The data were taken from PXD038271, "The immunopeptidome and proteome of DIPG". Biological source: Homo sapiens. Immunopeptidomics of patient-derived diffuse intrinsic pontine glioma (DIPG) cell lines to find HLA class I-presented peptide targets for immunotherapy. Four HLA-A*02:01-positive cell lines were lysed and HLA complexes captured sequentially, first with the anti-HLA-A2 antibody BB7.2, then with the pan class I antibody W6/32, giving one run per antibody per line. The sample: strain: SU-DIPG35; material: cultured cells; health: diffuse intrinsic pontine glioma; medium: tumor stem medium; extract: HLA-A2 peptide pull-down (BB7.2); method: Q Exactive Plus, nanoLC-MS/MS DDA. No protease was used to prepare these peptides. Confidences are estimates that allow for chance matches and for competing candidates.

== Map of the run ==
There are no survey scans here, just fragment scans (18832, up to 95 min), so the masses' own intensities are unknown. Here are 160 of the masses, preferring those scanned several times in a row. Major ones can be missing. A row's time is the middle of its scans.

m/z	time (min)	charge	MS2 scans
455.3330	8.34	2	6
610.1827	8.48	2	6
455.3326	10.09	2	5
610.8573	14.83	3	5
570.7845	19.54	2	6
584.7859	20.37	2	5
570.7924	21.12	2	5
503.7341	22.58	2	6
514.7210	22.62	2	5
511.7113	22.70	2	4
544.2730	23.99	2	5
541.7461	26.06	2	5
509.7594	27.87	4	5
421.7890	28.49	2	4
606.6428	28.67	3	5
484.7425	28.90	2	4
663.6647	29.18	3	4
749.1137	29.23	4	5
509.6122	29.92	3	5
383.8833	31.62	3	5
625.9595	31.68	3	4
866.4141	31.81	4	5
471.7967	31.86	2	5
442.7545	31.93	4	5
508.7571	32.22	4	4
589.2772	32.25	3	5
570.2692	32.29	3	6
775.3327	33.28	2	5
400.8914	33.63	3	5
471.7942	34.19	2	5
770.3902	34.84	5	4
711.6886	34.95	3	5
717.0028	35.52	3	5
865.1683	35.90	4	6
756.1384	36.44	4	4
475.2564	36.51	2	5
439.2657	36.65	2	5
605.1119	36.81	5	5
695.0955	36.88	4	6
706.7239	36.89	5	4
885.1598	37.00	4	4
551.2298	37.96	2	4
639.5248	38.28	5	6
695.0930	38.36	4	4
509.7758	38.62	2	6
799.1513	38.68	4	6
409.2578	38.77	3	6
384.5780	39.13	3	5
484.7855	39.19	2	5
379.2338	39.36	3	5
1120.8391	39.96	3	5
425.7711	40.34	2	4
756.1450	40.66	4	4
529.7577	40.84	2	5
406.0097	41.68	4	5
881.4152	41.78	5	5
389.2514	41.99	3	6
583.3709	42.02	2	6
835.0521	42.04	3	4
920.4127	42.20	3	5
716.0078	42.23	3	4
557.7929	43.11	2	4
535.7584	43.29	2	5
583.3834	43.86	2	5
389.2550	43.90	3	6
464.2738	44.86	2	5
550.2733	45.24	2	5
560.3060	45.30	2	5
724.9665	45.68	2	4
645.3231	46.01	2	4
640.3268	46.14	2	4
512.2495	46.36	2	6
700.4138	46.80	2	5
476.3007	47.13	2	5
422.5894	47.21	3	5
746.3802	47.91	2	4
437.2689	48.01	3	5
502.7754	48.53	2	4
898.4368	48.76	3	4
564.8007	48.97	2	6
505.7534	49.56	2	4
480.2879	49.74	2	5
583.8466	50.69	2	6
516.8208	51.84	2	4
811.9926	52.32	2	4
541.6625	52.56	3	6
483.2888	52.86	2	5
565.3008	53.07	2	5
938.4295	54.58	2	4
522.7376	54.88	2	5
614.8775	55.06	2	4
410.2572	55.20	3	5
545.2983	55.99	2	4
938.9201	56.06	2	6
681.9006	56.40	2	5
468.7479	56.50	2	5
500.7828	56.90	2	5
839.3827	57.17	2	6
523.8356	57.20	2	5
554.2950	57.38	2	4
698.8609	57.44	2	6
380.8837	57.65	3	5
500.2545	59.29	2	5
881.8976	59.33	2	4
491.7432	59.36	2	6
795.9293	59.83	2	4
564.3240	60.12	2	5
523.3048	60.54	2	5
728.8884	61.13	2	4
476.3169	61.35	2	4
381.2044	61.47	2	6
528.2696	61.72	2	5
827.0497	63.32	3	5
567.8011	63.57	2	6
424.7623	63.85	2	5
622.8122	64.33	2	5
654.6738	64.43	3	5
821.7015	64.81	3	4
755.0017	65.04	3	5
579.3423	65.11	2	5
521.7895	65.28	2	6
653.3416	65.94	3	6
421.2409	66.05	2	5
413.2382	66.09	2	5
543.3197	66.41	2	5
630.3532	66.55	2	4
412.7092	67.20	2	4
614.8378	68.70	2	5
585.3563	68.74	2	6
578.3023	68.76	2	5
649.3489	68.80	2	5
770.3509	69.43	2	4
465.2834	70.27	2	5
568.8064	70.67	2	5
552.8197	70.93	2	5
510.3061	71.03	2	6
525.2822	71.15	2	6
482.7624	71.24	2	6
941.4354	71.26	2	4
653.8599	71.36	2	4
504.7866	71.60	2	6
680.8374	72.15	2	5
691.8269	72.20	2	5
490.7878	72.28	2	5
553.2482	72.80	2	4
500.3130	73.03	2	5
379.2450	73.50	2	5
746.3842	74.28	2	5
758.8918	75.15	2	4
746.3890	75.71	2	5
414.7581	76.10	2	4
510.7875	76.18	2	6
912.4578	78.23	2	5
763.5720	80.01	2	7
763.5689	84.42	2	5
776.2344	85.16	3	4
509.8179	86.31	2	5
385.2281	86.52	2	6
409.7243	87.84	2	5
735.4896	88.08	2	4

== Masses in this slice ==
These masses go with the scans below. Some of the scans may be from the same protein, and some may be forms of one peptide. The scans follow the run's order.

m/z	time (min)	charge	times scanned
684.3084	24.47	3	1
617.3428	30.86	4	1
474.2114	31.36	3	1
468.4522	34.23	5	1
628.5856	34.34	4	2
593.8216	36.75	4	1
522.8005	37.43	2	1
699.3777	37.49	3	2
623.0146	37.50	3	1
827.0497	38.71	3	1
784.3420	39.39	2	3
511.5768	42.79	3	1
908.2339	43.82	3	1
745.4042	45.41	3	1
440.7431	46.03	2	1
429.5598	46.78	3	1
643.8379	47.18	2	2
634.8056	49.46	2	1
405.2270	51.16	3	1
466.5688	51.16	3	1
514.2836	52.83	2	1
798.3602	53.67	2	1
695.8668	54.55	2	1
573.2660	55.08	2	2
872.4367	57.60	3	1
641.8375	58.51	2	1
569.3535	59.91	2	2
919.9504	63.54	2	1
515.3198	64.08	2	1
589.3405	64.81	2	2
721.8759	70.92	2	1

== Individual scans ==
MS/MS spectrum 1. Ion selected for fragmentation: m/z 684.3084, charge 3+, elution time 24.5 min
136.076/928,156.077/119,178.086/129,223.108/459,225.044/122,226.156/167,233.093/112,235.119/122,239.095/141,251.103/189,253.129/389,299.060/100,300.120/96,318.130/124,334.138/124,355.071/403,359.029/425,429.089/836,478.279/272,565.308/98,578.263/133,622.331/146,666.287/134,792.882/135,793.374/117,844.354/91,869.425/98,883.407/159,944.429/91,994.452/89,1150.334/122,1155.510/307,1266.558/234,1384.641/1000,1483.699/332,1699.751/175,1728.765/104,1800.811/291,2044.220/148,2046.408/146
Possible sequences:
#1 YSTDTVTQGSQM(ox)NGSPKPH | high, 99%
From: Sphingosine-1-phosphate lyase 1 (SGPL1, O95470)
Identified fragments: 136.076 [immonium Y], 156.077 [y1+], 223.108 [a2+], 226.156 [int PK], 233.093 [b2-H2O+], 235.119 [y2-H2O+], 251.103 [b2+], 253.129 [y2+], 300.120 [int TDT-H2O], 318.130 [int TDT], 334.138 [b3-H2O+], 478.279 [y4+], 565.308 [y5+], 578.263 [y11++], 622.331 [y6+], 792.882 [y15++], 883.407 [y8+], 944.429 [y18++], 994.452 [y9-NH3+], 1155.510 [y11+], 1266.558 [y12-NH3+], 1384.641 [y13+], 1483.699 [y14+], 1699.751 [y16+], 1800.811 [y17+]

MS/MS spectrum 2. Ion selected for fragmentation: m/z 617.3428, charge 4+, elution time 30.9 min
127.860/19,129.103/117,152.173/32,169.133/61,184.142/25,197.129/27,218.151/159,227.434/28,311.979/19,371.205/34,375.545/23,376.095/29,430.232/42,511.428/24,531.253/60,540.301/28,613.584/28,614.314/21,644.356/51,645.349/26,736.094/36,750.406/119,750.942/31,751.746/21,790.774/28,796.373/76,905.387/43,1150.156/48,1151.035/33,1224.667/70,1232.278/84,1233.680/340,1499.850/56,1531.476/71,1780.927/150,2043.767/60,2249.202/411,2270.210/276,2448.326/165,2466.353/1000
Possible sequences:
#1 PVYRQPPESLKLEAGDKKPDAK | fairly high, 90%
From: NADH dehydrogenase [ubiquinone] iron-sulfur protein 3, mitochondrial (NDUFS3, O75489)
Identified fragments: 129.103 [y1-H2O+], 169.133 [a2+], 197.129 [b2+], 218.151 [y2+], 371.205 [b6++], 430.232 [y4+], 644.356 [b5+], 750.406 [b20+++], 1233.680 [precursor++], 1499.850 [y14+], 1780.927 [b16+], 2249.202 [b20+], 2270.210 [y20+], 2466.353 [precursor+]

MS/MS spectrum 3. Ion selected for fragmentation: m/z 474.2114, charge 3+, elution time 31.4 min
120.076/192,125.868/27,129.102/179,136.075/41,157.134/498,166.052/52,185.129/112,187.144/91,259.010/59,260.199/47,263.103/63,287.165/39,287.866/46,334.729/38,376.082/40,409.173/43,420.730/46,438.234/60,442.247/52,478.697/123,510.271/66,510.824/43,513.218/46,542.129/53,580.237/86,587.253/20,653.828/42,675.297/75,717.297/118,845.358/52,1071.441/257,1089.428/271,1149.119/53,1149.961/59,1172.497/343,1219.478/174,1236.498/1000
Possible sequences:
#1 ALFDEQHREEM(ox) | high, 99%
From: Transcription initiation factor TFIID subunit 1 (TAF1, P21675)
Identified fragments: 157.134 [a2+], 166.052 [y1+], 185.129 [b2+], 263.103 [int FD], 478.697 [y7-H2O++], 580.237 [y4+], 675.297 [y10++], 717.297 [y5+], 845.358 [y6+], 1089.428 [y8+], 1172.497 [y9-CH4SO+], 1219.478 [y9-NH3+], 1236.498 [y9+]

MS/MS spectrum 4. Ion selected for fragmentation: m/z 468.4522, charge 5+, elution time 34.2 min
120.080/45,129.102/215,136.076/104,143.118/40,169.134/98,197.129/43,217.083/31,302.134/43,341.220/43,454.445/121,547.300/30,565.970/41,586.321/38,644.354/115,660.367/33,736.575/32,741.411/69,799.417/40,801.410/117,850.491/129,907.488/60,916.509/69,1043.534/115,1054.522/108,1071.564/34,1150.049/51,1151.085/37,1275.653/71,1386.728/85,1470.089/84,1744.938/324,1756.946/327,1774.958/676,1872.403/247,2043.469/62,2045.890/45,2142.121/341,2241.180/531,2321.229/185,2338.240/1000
Against scan 2, this peptide measures about 128.12 Da lighter. The peaks in common include that scan's b2+ and b5+. Shifted by that mass: that scan's y20+ to 2142.121 (y19+ here).
Possible sequences:
#1 PVYRQPPESLKLEAGDKKPDA | high, 99%
From: NADH dehydrogenase [ubiquinone] iron-sulfur protein 3, mitochondrial (NDUFS3, O75489)
Identified fragments: 136.076 [immonium Y], 169.134 [a2+], 197.129 [b2+], 302.134 [y3+], 547.300 [int VYRQ], 586.321 [y11++], 644.354 [b5+], 660.367 [y18+++], 741.411 [b6+], 799.417 [y15++], 801.410 [y8+], 1043.534 [y10+], 1054.522 [b9+], 1071.564 [y19++], 2142.121 [y19+], 2241.180 [y20+], 2338.240 [precursor+]

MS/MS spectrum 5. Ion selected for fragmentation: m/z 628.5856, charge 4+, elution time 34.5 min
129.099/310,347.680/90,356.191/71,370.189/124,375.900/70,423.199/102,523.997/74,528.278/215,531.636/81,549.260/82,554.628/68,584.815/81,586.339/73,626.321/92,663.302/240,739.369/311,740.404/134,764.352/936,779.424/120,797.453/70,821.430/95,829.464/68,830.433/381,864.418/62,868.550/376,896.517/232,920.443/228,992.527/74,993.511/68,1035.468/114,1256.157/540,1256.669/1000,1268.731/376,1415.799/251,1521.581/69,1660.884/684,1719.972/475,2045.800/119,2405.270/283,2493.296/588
Possible sequences:
#1 (ac)-AAKSQPNIPKAKSLDGVTNDRTAS | fairly high, 90%
From: 7-dehydrocholesterol reductase (DHCR7, Q9UBM7)
Identified fragments: 370.189 [b7++], 528.278 [b5+], 549.260 [y5+], 663.302 [y6+], 739.369 [b7+], 764.352 [y7+], 821.430 [y16-H2O++], 830.433 [y16++], 920.443 [y9+], 992.527 [y19++], 1035.468 [y10+], 1256.157 [precursor++], 1256.669 [precursor++ isotope]

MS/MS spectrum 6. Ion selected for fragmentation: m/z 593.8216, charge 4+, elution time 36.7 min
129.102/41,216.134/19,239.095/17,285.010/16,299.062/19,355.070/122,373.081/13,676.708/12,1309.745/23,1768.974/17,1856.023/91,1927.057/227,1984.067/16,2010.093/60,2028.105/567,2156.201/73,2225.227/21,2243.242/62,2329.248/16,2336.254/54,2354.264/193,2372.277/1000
Possible sequences:
#1 (ac)-SSKTASTNNIAQARRTVQQLR | fairly high, 90%
From: Guanine nucleotide-binding protein G(I)/G(S)/G(O) subunit gamma-12 (GNG12, Q9UBI6)
Identified fragments: 216.134 [int SK], 676.708 [y18+++], 1309.745 [y11-NH3+], 1856.023 [y16+], 1927.057 [y17+], 2010.093 [y18-H2O+], 2028.105 [y18+], 2156.201 [y19+], 2225.227 [y20-H2O+], 2243.242 [y20+], 2372.277 [precursor+]

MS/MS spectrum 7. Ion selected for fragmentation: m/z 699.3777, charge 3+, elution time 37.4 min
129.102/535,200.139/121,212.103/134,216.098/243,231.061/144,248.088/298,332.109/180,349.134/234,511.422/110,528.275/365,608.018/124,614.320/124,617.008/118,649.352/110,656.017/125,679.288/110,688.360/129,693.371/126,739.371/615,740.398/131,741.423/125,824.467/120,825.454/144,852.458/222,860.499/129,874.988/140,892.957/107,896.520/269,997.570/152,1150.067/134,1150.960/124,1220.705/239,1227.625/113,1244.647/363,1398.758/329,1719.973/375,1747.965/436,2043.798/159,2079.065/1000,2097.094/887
Possible sequences:
#1 (ac)-AAKSQPNIPKAKSLDGVTND | fairly high, 90%
From: 7-dehydrocholesterol reductase (DHCR7, Q9UBM7)
Identified fragments: 231.061 [y2-NH3+], 248.088 [y2+], 332.109 [y3-NH3+], 349.134 [y3+], 528.275 [b5+], 614.320 [y12-NH3++], 693.371 [precursor-H2O+++], 739.371 [b7+], 852.458 [b8+], 1227.625 [y12-NH3+], 1244.647 [y12+], 1719.973 [a17+], 1747.965 [b17+]

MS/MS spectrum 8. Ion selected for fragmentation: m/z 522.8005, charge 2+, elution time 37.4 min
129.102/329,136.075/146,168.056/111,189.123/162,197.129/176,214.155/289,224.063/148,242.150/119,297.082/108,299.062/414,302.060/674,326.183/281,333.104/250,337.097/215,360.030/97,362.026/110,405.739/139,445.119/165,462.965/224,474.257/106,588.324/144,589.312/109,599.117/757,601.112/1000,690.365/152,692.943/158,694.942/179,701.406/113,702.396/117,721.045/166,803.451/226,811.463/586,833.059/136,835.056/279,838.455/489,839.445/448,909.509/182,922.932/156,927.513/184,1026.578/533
Possible sequences:
#1 QLINHLHAV | high, 99%
From: Class E basic helix-loop-helix protein 41 (BHLHE41, Q9C0J9)
Identified fragments: 189.123 [y2+], 214.155 [a2+], 242.150 [b2+], 326.183 [y3+], 588.324 [b5-H2O+], 589.312 [b5-NH3+], 690.365 [y6+], 701.406 [b6-H2O+], 702.396 [b6-NH3+], 803.451 [y7+], 839.445 [b7-NH3+], 909.509 [b8-H2O+], 927.513 [b8+]

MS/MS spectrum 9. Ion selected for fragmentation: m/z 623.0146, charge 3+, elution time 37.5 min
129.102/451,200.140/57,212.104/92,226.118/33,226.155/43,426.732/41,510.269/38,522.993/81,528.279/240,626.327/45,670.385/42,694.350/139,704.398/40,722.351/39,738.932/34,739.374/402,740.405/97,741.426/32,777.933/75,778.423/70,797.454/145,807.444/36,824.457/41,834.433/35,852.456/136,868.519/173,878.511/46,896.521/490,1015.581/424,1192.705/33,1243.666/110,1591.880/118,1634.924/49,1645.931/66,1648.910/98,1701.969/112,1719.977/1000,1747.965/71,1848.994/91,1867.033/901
Against scan 7, the neutral mass is about 229.09 Da lighter. Shared peaks include scan 7's b5+, b7+, b8+ and b17+.
Possible sequences:
#1 (ac)-AAKSQPNIPKAKSLDGVT | fairly high, 90%
From: 7-dehydrocholesterol reductase (DHCR7, Q9UBM7)
Identified fragments: 426.732 [b8++], 510.269 [b5-H2O+], 528.279 [b5+], 670.385 [y13++], 722.351 [b7-NH3+], 738.932 [b14++], 739.374 [b7+], 777.933 [y15++], 852.456 [b8+], 1015.581 [y10+], 1591.880 [b15+], 1648.910 [b16+], 1719.977 [a17+], 1747.965 [b17+], 1867.033 [precursor+]

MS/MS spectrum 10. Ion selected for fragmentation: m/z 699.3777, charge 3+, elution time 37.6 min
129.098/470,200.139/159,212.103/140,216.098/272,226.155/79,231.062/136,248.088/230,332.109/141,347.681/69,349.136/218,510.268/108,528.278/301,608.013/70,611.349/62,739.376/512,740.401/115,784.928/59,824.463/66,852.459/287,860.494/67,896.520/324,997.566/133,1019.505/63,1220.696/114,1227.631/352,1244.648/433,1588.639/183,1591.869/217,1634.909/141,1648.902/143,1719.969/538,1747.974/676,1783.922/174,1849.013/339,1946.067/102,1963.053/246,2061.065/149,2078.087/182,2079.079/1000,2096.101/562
The same precursor as scan 7 and at about the same time. The peaks in common include that scan's b5+, b7+, b8+, b17+, y2+, y3+ and y12+.
Possible sequences:
#1 (ac)-AAKSQPNIPKAKSLDGVTND | high, 99%
From: 7-dehydrocholesterol reductase (DHCR7, Q9UBM7)
Identified fragments: 200.139 [int AK], 212.103 [int PN], 216.098 [int SQ], 226.155 [int PK], 231.062 [y2-NH3+], 248.088 [y2+], 332.109 [y3-NH3+], 349.136 [y3+], 510.268 [b5-H2O+], 528.278 [b5+], 739.376 [b7+], 824.463 [a8+], 852.459 [b8+], 1019.505 [y10+], 1227.631 [y12-NH3+], 1244.648 [y12+], 1591.869 [b15+], 1648.902 [b16+], 1719.969 [a17+], 1747.974 [b17+], 1783.922 [y17+], 1849.013 [b18+], 1963.053 [b19+], 2096.101 [precursor+]

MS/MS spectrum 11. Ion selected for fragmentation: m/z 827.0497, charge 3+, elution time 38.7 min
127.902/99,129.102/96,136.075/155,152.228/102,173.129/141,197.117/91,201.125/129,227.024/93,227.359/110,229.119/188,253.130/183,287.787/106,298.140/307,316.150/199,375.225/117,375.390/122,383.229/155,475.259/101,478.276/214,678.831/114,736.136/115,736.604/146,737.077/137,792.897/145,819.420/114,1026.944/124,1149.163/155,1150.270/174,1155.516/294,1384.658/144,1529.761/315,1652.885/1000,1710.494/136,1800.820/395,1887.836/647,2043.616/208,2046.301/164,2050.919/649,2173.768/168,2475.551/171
Compared with scan 1, this peptide measures about 428.22 Da heavier. Shared peaks include that scan's y2+, y4+, y11+ and y17+.
Possible sequences:
#1 LDSLYSTDTVTQGSQM(ox)NGSPKPH | fairly high, 90%
From: Sphingosine-1-phosphate lyase 1 (SGPL1, O95470)
Identified fragments: 136.075 [immonium Y], 201.125 [a2+], 229.119 [b2+], 253.130 [y2+], 298.140 [b3-H2O+], 316.150 [b3+], 478.276 [y4+], 1155.516 [y11+], 1800.820 [y17+], 1887.836 [y18+], 2050.919 [y19+]

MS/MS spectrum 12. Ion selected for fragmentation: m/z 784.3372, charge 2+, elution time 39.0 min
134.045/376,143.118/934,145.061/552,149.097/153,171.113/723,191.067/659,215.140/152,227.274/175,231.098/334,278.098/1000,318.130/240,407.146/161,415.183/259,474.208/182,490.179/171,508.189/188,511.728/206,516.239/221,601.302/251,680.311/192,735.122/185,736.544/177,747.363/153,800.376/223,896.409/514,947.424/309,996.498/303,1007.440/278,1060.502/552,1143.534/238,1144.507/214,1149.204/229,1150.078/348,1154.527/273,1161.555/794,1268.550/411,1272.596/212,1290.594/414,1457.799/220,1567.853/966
Possible sequences:
#1 GLEDEQKM(ox)LTESGD | high, 99%
From: Cytochrome b-c1 complex subunit 6-like, mitochondrial (UQCRHL, A0A096LP55) (or a close relative)
Identified fragments: 134.045 [y1+], 143.118 [a2+], 145.061 [int SG], 171.113 [b2+], 191.067 [y2+], 215.140 [int LT], 231.098 [int TE], 278.098 [y3+], 318.130 [int TES], 407.146 [y4+], 415.183 [b4+], 474.208 [b8++], 490.179 [y5-H2O+], 508.189 [y5+], 680.311 [b12-H2O++], 800.376 [b7+], 896.409 [y8+], 947.424 [b8+], 996.498 [b9-CH4SO+], 1007.440 [y9-NH3+], 1060.502 [b9+], 1143.534 [b10-H2O+], 1144.507 [b10-NH3+], 1161.555 [b10+], 1268.550 [y11+], 1272.596 [b11-H2O+], 1290.594 [b11+]

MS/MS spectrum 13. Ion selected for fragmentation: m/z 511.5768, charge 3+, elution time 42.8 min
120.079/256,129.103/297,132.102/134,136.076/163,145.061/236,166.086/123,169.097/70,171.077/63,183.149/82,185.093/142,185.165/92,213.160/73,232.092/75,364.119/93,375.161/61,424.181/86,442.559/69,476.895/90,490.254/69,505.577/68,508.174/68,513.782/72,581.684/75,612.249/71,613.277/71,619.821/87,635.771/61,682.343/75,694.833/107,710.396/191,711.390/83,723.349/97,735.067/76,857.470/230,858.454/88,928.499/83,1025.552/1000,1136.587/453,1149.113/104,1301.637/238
Possible sequences:
#1 SGSM(ox)EPAFHRGDLL | high, 99%
From: Signal peptidase complex catalytic subunit SEC11A (SEC11A, P67812) (or a close relative)
Identified fragments: 120.079 [immonium F], 132.102 [y1+], 145.061 [b2+], 169.097 [int PA], 232.092 [b3+], 364.119 [int SM(ox)E], 505.577 [precursor-H2O+++], 508.174 [b5+], 635.771 [b12-H2O++], 694.833 [y12++], 710.396 [y6+], 723.349 [y13++], 857.470 [y7+], 928.499 [y8+], 1025.552 [y9+], 1136.587 [y10-H2O+], 1301.637 [y11+]

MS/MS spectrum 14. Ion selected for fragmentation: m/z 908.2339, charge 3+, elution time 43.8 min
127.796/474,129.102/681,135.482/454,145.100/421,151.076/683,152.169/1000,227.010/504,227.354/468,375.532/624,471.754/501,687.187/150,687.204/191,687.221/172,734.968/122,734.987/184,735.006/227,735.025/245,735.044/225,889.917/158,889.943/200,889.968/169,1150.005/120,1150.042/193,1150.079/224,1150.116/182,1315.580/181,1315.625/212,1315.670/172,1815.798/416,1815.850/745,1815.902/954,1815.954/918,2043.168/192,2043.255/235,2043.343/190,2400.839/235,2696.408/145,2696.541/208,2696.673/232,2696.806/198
Possible sequences: no reliable match

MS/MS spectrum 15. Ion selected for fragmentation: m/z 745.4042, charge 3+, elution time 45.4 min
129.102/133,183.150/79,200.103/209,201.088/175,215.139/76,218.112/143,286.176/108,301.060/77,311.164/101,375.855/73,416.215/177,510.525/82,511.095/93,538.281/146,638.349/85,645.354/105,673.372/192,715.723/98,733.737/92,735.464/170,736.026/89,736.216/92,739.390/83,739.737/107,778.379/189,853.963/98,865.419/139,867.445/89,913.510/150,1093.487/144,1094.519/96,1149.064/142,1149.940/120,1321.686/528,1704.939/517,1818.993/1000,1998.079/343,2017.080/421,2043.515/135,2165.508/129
Possible sequences:
#1 YDRNTKSPLFVGKVVNPTQA | fairly high, 90%
From: Alpha-1-antiproteinase (SERPINA1, P34955, Bos taurus), a common contaminant
Identified fragments: 200.103 [y2-H2O+], 201.088 [y2-NH3+], 218.112 [y2+], 416.215 [y4+], 538.281 [b9++], 739.390 [precursor-H2O+++], 739.737 [precursor-NH3+++], 778.379 [b6+], 865.419 [b7+], 913.510 [y9+], 1321.686 [b11+], 1704.939 [b15+], 1818.993 [b16+], 2017.080 [b18+]

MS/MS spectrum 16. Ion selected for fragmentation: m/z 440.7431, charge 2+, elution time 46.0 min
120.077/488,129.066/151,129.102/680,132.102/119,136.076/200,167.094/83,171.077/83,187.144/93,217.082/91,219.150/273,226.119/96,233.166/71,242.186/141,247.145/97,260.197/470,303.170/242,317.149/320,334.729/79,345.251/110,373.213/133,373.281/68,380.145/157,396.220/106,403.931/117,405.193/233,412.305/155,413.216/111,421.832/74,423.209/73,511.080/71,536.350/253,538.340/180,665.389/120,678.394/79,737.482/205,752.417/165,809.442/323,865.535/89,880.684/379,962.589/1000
Possible sequences:
#1 AGSEYLKL | high, 98%
From: Eukaryotic translation initiation factor 3 subunit D (EIF3D, O15371)
Identified fragments: 129.066 [b2+], 132.102 [y1+], 136.076 [immonium Y], 242.186 [y2-H2O+], 260.197 [y2+], 373.281 [y3+], 380.145 [int SEY], 396.220 [y7-H2O++], 536.350 [y4+], 665.389 [y5+], 752.417 [y6+], 809.442 [y7+]

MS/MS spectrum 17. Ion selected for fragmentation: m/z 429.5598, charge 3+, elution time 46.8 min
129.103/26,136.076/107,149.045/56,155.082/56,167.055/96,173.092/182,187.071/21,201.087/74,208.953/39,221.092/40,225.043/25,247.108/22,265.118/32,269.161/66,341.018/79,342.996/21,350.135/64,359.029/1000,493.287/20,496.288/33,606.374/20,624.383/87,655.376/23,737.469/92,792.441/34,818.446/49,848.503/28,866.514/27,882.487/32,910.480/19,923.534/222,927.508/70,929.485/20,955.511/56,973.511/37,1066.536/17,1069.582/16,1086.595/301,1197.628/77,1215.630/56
Possible sequences:
#1 AEYGEIKNIHL | high, 99%
From: RNA-binding protein 8A (RBM8A, Q9Y5S9)
Identified fragments: 136.076 [immonium Y], 173.092 [a2+], 187.071 [int GE], 201.087 [b2+], 221.092 [int YG], 269.161 [y2+], 350.135 [int EYG], 493.287 [int KNIH], 496.288 [y4+], 624.383 [y5+], 737.469 [y6+], 848.503 [y7-H2O+], 866.514 [y7+], 923.534 [y8+], 1086.595 [y9+], 1197.628 [y10-H2O+], 1215.630 [y10+]

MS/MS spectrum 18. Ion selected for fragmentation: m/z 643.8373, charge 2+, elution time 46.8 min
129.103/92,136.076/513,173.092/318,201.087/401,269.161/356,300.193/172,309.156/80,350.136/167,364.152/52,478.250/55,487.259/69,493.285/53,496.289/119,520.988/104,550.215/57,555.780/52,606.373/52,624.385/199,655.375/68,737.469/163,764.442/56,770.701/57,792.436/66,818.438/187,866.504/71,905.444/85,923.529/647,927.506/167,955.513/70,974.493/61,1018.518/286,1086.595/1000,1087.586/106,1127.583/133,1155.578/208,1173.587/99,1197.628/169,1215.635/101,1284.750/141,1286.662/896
The same neutral mass as scan 17, in a different charge state and at about the same time. Shared peaks include that scan's y2+, y4+, y5+, y6+, y7+, y8+, y9+ and y10+.
Possible sequences:
#1 AEYGEIKNIHL | high, 99%
From: RNA-binding protein 8A (RBM8A, Q9Y5S9)
Identified fragments: 136.076 [immonium Y], 173.092 [a2+], 201.087 [b2+], 269.161 [y2+], 350.136 [int EYG], 364.152 [b3+], 493.285 [int KNIH], 496.289 [y4+], 550.215 [b5+], 624.385 [y5+], 737.469 [y6+], 866.504 [y7+], 905.444 [b8+], 923.529 [y8+], 1018.518 [b9+], 1086.595 [y9+], 1127.583 [a10+], 1155.578 [b10+], 1197.628 [y10-H2O+], 1215.635 [y10+]

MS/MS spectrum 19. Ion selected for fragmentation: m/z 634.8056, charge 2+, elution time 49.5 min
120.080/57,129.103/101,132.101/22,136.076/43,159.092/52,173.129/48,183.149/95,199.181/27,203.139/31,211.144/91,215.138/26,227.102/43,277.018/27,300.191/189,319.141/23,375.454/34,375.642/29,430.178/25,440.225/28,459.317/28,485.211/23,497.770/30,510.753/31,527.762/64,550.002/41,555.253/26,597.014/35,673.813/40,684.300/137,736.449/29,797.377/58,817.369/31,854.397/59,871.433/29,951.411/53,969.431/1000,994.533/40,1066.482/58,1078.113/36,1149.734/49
Possible sequences:
#1 RGPEDEIGDPLA | high, 99%
From: Prolow-density lipoprotein receptor-related protein 1 (LRP1, Q07954)
Identified fragments: 183.149 [int PL-CO], 203.139 [y2+], 211.144 [int PL], 227.102 [int PE], 300.191 [y3+], 440.225 [b4+], 485.211 [b9++], 555.253 [b5+], 684.300 [b6+], 797.377 [b7+], 854.397 [b8+], 951.411 [b9-H2O+], 969.431 [b9+], 1066.482 [b10+]

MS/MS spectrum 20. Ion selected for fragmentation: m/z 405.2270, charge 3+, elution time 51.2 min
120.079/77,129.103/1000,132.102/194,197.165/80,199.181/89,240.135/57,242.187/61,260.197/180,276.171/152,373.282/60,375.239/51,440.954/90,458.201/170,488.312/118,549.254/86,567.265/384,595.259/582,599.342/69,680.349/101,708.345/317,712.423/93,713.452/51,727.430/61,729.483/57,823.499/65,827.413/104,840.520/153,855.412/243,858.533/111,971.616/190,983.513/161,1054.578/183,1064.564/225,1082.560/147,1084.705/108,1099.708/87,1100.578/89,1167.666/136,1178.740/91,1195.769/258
Possible sequences:
#1 (ac)-GSRDHLFKVL | high, 99%
From: Ras-related protein Rab-7L1 (RAB29, O14966)
Identified fragments: 132.102 [y1+], 375.239 [int FKV], 458.201 [b4+], 567.265 [a5+], 595.259 [b5+], 680.349 [a6+], 708.345 [b6+], 827.413 [a7+], 855.412 [b7+], 983.513 [b8+], 1064.564 [b9-H2O+]
Likely interfering peptide: KLIEKLDIKL (3+), giving 242.187 [b2+], 260.197 [y2+], 373.282 [y3+], 488.312 [y4+], 840.520 [b7+], 858.533 [y7+], 971.616 [y8+], 1084.705 [y9+]

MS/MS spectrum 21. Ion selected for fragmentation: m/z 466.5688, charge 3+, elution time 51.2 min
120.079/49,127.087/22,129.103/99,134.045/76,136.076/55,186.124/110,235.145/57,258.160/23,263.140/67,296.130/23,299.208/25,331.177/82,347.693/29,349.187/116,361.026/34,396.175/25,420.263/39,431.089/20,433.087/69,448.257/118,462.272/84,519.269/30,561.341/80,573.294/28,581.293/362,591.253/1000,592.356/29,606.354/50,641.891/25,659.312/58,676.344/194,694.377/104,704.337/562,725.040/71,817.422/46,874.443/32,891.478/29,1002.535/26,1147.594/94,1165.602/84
Possible sequences:
#1 FRDGDILGKYVD | high, 99%
From: 10 kDa heat shock protein, mitochondrial (HSPE1, P61604)
Identified fragments: 120.079 [immonium F], 134.045 [y1+], 136.076 [immonium Y], 186.124 [int GK], 235.145 [int YV-CO], 263.140 [int YV], 296.130 [b5++], 299.208 [int LGK], 347.693 [y6++], 349.187 [int GKY], 396.175 [y3+], 448.257 [int GKYV], 462.272 [int LGKY], 581.293 [y5+], 591.253 [b5+], 676.344 [a6+], 694.377 [y6+], 704.337 [b6+], 817.422 [b7+], 874.443 [b8+], 1002.535 [b9+], 1147.594 [b10-H2O+], 1165.602 [b10+]

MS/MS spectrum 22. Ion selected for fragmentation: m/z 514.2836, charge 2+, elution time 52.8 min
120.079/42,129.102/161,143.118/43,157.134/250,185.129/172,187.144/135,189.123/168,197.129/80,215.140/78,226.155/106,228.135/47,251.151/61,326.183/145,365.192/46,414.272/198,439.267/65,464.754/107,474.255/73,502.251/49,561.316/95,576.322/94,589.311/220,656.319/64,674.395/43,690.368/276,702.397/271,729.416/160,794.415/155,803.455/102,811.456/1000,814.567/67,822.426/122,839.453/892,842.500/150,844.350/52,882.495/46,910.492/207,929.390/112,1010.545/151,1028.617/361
Relative to scan 8, this peptide measures about 17.03 Da lighter. Recurring here: scan 8's y2+, y3+, y6+ and y7+. Moved by the same mass: scan 8's b8+ to 910.492.
Possible sequences:
#1 (pyro)-QLINHLHAV | high, 99%
From: Class E basic helix-loop-helix protein 41 (BHLHE41, Q9C0J9)
Identified fragments: 189.123 [y2+], 197.129 [a2+], 326.183 [y3+], 365.192 [int INH], 439.267 [y4+], 502.251 [int NHLH], 561.316 [a5+], 576.322 [y5+], 589.311 [b5+], 674.395 [a6+], 690.368 [y6+], 702.397 [b6+], 803.455 [y7+], 811.456 [a7+], 822.426 [b7-NH3+], 839.453 [b7+], 882.495 [a8+], 910.492 [b8+]

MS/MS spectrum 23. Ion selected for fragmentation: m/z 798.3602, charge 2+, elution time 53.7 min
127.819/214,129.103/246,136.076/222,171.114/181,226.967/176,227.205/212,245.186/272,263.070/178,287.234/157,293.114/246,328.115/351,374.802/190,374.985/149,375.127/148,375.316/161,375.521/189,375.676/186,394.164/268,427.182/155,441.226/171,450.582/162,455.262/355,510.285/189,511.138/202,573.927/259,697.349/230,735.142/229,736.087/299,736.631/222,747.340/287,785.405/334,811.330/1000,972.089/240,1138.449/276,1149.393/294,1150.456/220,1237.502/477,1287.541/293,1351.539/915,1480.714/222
Possible sequences:
#1 KM(ox)YEGGEPDDVGGLL | fairly high, 90%
From: Prolow-density lipoprotein receptor-related protein 1 (LRP1, Q07954)
Identified fragments: 136.076 [immonium Y], 245.186 [y2+], 328.115 [int PDD], 427.182 [int PDDV], 785.405 [y8+], 811.330 [b7+], 1237.502 [b11+], 1287.541 [b13-CH4SO+], 1351.539 [b13+]

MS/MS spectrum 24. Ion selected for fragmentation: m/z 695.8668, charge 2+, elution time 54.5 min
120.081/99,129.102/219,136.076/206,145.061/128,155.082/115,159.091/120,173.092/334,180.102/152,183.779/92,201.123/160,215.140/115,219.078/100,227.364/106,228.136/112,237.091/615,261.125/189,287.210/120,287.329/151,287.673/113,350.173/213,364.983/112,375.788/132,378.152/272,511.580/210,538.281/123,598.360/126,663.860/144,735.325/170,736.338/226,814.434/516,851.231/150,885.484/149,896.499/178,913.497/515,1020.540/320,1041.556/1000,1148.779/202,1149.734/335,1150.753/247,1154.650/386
Possible sequences:
#1 KLQDLTDVQIM(ox)A | fairly high, 90%
From: SLAIN motif-containing protein 1 (SLAIN1, Q8ND83)
Identified fragments: 173.092 [y2-CH4SO+], 237.091 [y2+], 350.173 [y3+], 598.360 [b5+], 814.434 [b7+], 913.497 [b8+], 1041.556 [b9+], 1154.650 [b10+]

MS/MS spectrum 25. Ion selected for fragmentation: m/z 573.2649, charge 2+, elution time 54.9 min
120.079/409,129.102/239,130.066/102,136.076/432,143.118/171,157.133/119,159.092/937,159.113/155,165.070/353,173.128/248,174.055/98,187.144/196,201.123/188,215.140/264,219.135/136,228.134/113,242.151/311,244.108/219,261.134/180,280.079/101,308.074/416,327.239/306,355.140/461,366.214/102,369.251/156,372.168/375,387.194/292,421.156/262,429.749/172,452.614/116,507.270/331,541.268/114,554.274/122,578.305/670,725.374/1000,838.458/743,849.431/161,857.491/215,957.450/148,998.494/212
Possible sequences: unassigned

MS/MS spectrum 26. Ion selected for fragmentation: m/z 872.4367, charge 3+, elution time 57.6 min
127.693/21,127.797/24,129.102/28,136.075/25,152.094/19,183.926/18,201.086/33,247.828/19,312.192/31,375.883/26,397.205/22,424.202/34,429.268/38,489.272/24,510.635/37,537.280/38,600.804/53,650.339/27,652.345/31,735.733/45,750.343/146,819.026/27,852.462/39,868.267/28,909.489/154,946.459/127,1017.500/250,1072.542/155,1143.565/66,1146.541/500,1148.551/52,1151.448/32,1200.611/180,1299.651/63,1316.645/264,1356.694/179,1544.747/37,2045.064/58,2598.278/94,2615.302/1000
Possible sequences:
#1 (ac)-ATSRYEPVAEIGVGAYGTVYKARD | high, 99%
From: Cyclin-dependent kinase 4 (CDK4, P11802)
Identified fragments: 136.075 [immonium Y], 201.086 [int AE], 397.205 [int EPVA], 424.202 [b7++], 489.272 [y4+], 600.804 [y11++], 650.339 [y12++], 652.345 [y5+], 750.343 [b6+], 852.462 [y7+], 909.489 [y8+], 946.459 [b8+], 1017.500 [b9+], 1072.542 [y9+], 1143.565 [y10+], 1146.541 [b10+], 1200.611 [y11+], 1299.651 [y12+], 1316.645 [b12+], 1356.694 [y13+], 2615.302 [precursor+]

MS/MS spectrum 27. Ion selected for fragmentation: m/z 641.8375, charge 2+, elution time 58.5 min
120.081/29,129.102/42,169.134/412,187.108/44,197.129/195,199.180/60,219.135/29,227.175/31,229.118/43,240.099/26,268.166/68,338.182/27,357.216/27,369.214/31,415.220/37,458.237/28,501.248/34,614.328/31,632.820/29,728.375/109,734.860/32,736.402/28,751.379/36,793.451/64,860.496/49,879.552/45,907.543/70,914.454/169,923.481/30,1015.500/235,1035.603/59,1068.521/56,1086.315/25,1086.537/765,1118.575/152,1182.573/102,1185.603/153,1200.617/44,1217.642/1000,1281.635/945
Possible sequences:
#1 PVATWNIYRY | high, 99%
From: Protein cornichon homolog 4 (CNIH4, Q9P003)
Identified fragments: 169.134 [a2+], 197.129 [b2+], 268.166 [b3+], 338.182 [y2+], 369.214 [b4+], 458.237 [int VATW], 501.248 [y3+], 614.328 [y4+], 728.375 [y5+], 914.454 [y6+], 1015.500 [y7+], 1068.521 [y8-H2O+], 1086.537 [y8+], 1185.603 [y9+]

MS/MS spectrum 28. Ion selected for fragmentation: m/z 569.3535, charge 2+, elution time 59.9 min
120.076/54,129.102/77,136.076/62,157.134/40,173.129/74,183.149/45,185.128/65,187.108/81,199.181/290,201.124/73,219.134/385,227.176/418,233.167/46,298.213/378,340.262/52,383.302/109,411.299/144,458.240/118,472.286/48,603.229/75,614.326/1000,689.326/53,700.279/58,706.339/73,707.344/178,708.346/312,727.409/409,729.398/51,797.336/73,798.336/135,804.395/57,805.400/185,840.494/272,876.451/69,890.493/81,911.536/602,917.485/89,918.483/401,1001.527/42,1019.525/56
Possible sequences:
#1 LLAILPEAARA | fairly high, 90%
From: SCAN domain-containing protein 1 (SCAND1, P57086)
Identified fragments: 157.134 [int LA-CO], 185.128 [int LA], 199.181 [a2+], 227.176 [b2+], 298.213 [b3+], 383.302 [a4+], 411.299 [b4+], 614.326 [y6+], 727.409 [y7+], 840.494 [y8+], 911.536 [y9+]

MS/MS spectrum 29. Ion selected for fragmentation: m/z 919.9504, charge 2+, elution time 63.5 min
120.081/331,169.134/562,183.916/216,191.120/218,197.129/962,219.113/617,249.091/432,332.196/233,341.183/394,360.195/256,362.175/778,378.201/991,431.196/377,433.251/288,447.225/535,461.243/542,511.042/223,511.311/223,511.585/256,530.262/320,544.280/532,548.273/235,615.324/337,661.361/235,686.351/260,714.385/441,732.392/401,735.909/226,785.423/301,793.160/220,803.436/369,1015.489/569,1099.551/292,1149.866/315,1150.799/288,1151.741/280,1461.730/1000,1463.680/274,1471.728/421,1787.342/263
Possible sequences:
#1 FALDPDKPTNFTNPVY | fairly high, 90%
From: Prolow-density lipoprotein receptor-related protein 1 (LRP1, Q07954)
Identified fragments: 120.081 [immonium F], 191.120 [a2+], 219.113 [b2+], 332.196 [b3+], 341.183 [int PDK], 360.195 [y3-H2O+], 378.201 [y3+], 447.225 [b4+], 544.280 [b5+], 1099.551 [b10+], 1461.730 [b13+]

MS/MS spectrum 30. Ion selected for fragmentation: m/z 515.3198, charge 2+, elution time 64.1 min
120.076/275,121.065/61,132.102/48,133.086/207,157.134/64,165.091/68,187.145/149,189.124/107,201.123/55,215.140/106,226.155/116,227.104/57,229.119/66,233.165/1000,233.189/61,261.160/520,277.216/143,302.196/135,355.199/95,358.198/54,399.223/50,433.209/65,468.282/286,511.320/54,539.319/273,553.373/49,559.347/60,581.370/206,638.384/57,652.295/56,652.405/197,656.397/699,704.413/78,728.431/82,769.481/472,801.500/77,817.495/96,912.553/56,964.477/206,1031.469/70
Possible sequences:
#1 FILPKEIAV | high, 98%
From: Anaphase-promoting complex subunit 1 (ANAPC1, Q9H1A4)
Identified fragments: 189.124 [y2+], 226.155 [int PK], 233.165 [a2+], 261.160 [b2+], 355.199 [int PKE], 468.282 [int LPKE], 539.319 [int PKEIA], 559.347 [y5+], 581.370 [b5-H2O+], 638.384 [y6-H2O+], 656.397 [y6+], 728.431 [b6+], 769.481 [y7+], 912.553 [b8+]

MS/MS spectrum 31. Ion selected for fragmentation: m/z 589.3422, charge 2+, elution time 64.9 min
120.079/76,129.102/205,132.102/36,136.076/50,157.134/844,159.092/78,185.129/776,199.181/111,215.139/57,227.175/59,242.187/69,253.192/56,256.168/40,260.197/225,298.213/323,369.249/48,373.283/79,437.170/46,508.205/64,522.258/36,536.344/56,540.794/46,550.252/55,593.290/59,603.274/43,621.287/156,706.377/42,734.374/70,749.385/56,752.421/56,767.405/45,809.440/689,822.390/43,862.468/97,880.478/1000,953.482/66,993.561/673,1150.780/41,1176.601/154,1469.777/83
Against scan 16, this peptide measures about 297.20 Da heavier. Recurring here: that scan's y1+, y2+, y3+, y4+, y6+ and y7+.
Possible sequences:
#1 ALLAGSEYLKL | high, 99%
From: Eukaryotic translation initiation factor 3 subunit D (EIF3D, O15371)
Identified fragments: 132.102 [y1+], 136.076 [immonium Y], 157.134 [a2+], 185.129 [b2+], 199.181 [int LL-CO], 227.175 [int LL], 242.187 [y2-H2O+], 260.197 [y2+], 298.213 [b3+], 369.249 [b4+], 373.283 [y3+], 437.170 [int GSEY], 536.344 [y4+], 752.421 [y6+], 809.440 [y7+], 862.468 [y8-H2O+], 880.478 [y8+], 993.561 [y9+]

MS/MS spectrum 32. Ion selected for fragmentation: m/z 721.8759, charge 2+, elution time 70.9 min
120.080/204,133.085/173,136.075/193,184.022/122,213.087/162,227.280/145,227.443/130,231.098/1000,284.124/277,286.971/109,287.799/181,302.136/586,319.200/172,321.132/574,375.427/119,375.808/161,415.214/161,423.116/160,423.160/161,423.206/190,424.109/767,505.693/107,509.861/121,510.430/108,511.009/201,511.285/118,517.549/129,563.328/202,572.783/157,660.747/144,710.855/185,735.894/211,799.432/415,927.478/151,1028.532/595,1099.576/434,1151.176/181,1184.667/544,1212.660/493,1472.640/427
Possible sequences:
#1 (ac)-TSALTQGLERIPD | high, 99%
From: Ragulator complex protein LAMTOR4 (LAMTOR4, Q0VGL1)
Identified fragments: 213.087 [b2-H2O+], 231.098 [b2+], 284.124 [b3-H2O+], 302.136 [b3+], 415.214 [b4+], 799.432 [y7+], 1028.532 [y9+], 1099.576 [b10+], 1184.667 [a11+], 1212.660 [b11+]

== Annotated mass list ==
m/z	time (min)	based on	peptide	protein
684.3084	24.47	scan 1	YSTDTVTQGSQM(ox)NGSPKPH	SGPL1
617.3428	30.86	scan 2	PVYRQPPESLKLEAGDKKPDAK	NDUFS3
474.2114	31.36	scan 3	ALFDEQHREEM(ox)	TAF1
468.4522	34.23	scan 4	PVYRQPPESLKLEAGDKKPDA	NDUFS3
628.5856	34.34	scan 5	(ac)-AAKSQPNIPKAKSLDGVTNDRTAS	DHCR7
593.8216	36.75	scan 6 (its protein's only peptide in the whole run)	(ac)-SSKTASTNNIAQARRTVQQLR	GNG12 (rests on one peptide)
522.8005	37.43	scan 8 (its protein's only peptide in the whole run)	QLINHLHAV	BHLHE41 (rests on one peptide)
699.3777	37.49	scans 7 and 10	(ac)-AAKSQPNIPKAKSLDGVTND	DHCR7
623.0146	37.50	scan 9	(ac)-AAKSQPNIPKAKSLDGVT	DHCR7
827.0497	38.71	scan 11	LDSLYSTDTVTQGSQM(ox)NGSPKPH	SGPL1
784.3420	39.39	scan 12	GLEDEQKM(ox)LTESGD	UQCRHL (or a close relative)
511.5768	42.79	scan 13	SGSM(ox)EPAFHRGDLL	SEC11A (or a close relative)
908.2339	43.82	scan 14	unknown	-
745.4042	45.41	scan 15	YDRNTKSPLFVGKVVNPTQA	SERPINA1 of Bos taurus, a contaminant
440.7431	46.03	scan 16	AGSEYLKL	EIF3D
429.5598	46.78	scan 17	AEYGEIKNIHL	RBM8A
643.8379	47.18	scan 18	AEYGEIKNIHL	RBM8A
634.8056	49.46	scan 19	RGPEDEIGDPLA	LRP1
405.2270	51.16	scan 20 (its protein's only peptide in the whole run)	(ac)-GSRDHLFKVL	RAB29 (rests on one peptide)
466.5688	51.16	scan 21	FRDGDILGKYVD	HSPE1
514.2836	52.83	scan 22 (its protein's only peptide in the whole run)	(pyro)-QLINHLHAV	BHLHE41 (rests on one peptide)
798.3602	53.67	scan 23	KM(ox)YEGGEPDDVGGLL	LRP1
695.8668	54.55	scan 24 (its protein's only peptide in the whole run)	KLQDLTDVQIM(ox)A	SLAIN1 (rests on one peptide)
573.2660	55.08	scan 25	unknown	-
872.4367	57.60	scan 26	(ac)-ATSRYEPVAEIGVGAYGTVYKARD	CDK4
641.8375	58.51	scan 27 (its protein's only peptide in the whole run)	PVATWNIYRY	CNIH4 (rests on one peptide)
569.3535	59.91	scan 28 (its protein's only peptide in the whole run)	LLAILPEAARA	SCAND1 (rests on one peptide)
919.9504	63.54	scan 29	FALDPDKPTNFTNPVY	LRP1
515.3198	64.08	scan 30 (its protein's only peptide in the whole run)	FILPKEIAV	ANAPC1 (rests on one peptide)
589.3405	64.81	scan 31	ALLAGSEYLKL	EIF3D
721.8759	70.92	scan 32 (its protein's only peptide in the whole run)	(ac)-TSALTQGLERIPD	LAMTOR4 (rests on one peptide)

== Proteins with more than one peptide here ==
- Scans 1 and 11: 2 peptides of Sphingosine-1-phosphate lyase 1 (SGPL1, O95470). These scans cover residues 546-568 of its 568 residues.
- Scans 2 and 4: 2 peptides of NADH dehydrogenase [ubiquinone] iron-sulfur protein 3, mitochondrial (NDUFS3, O75489). These scans cover residues 243-264 of its 264 residues.
- Scans 5, 7, 9 and 10: 3 peptides of 7-dehydrocholesterol reductase (DHCR7, Q9UBM7). These scans cover residues 2-25 of its 475 residues.
- Scans 16 and 31: 2 peptides of Eukaryotic translation initiation factor 3 subunit D (EIF3D, O15371). These scans cover residues 439-449 of its 548 residues.
- Scans 19, 23 and 29: 3 peptides of Prolow-density lipoprotein receptor-related protein 1 (LRP1, Q07954). These scans cover residues 4474-4488, 4492-4507 and 4533-4544 of its 4544 residues.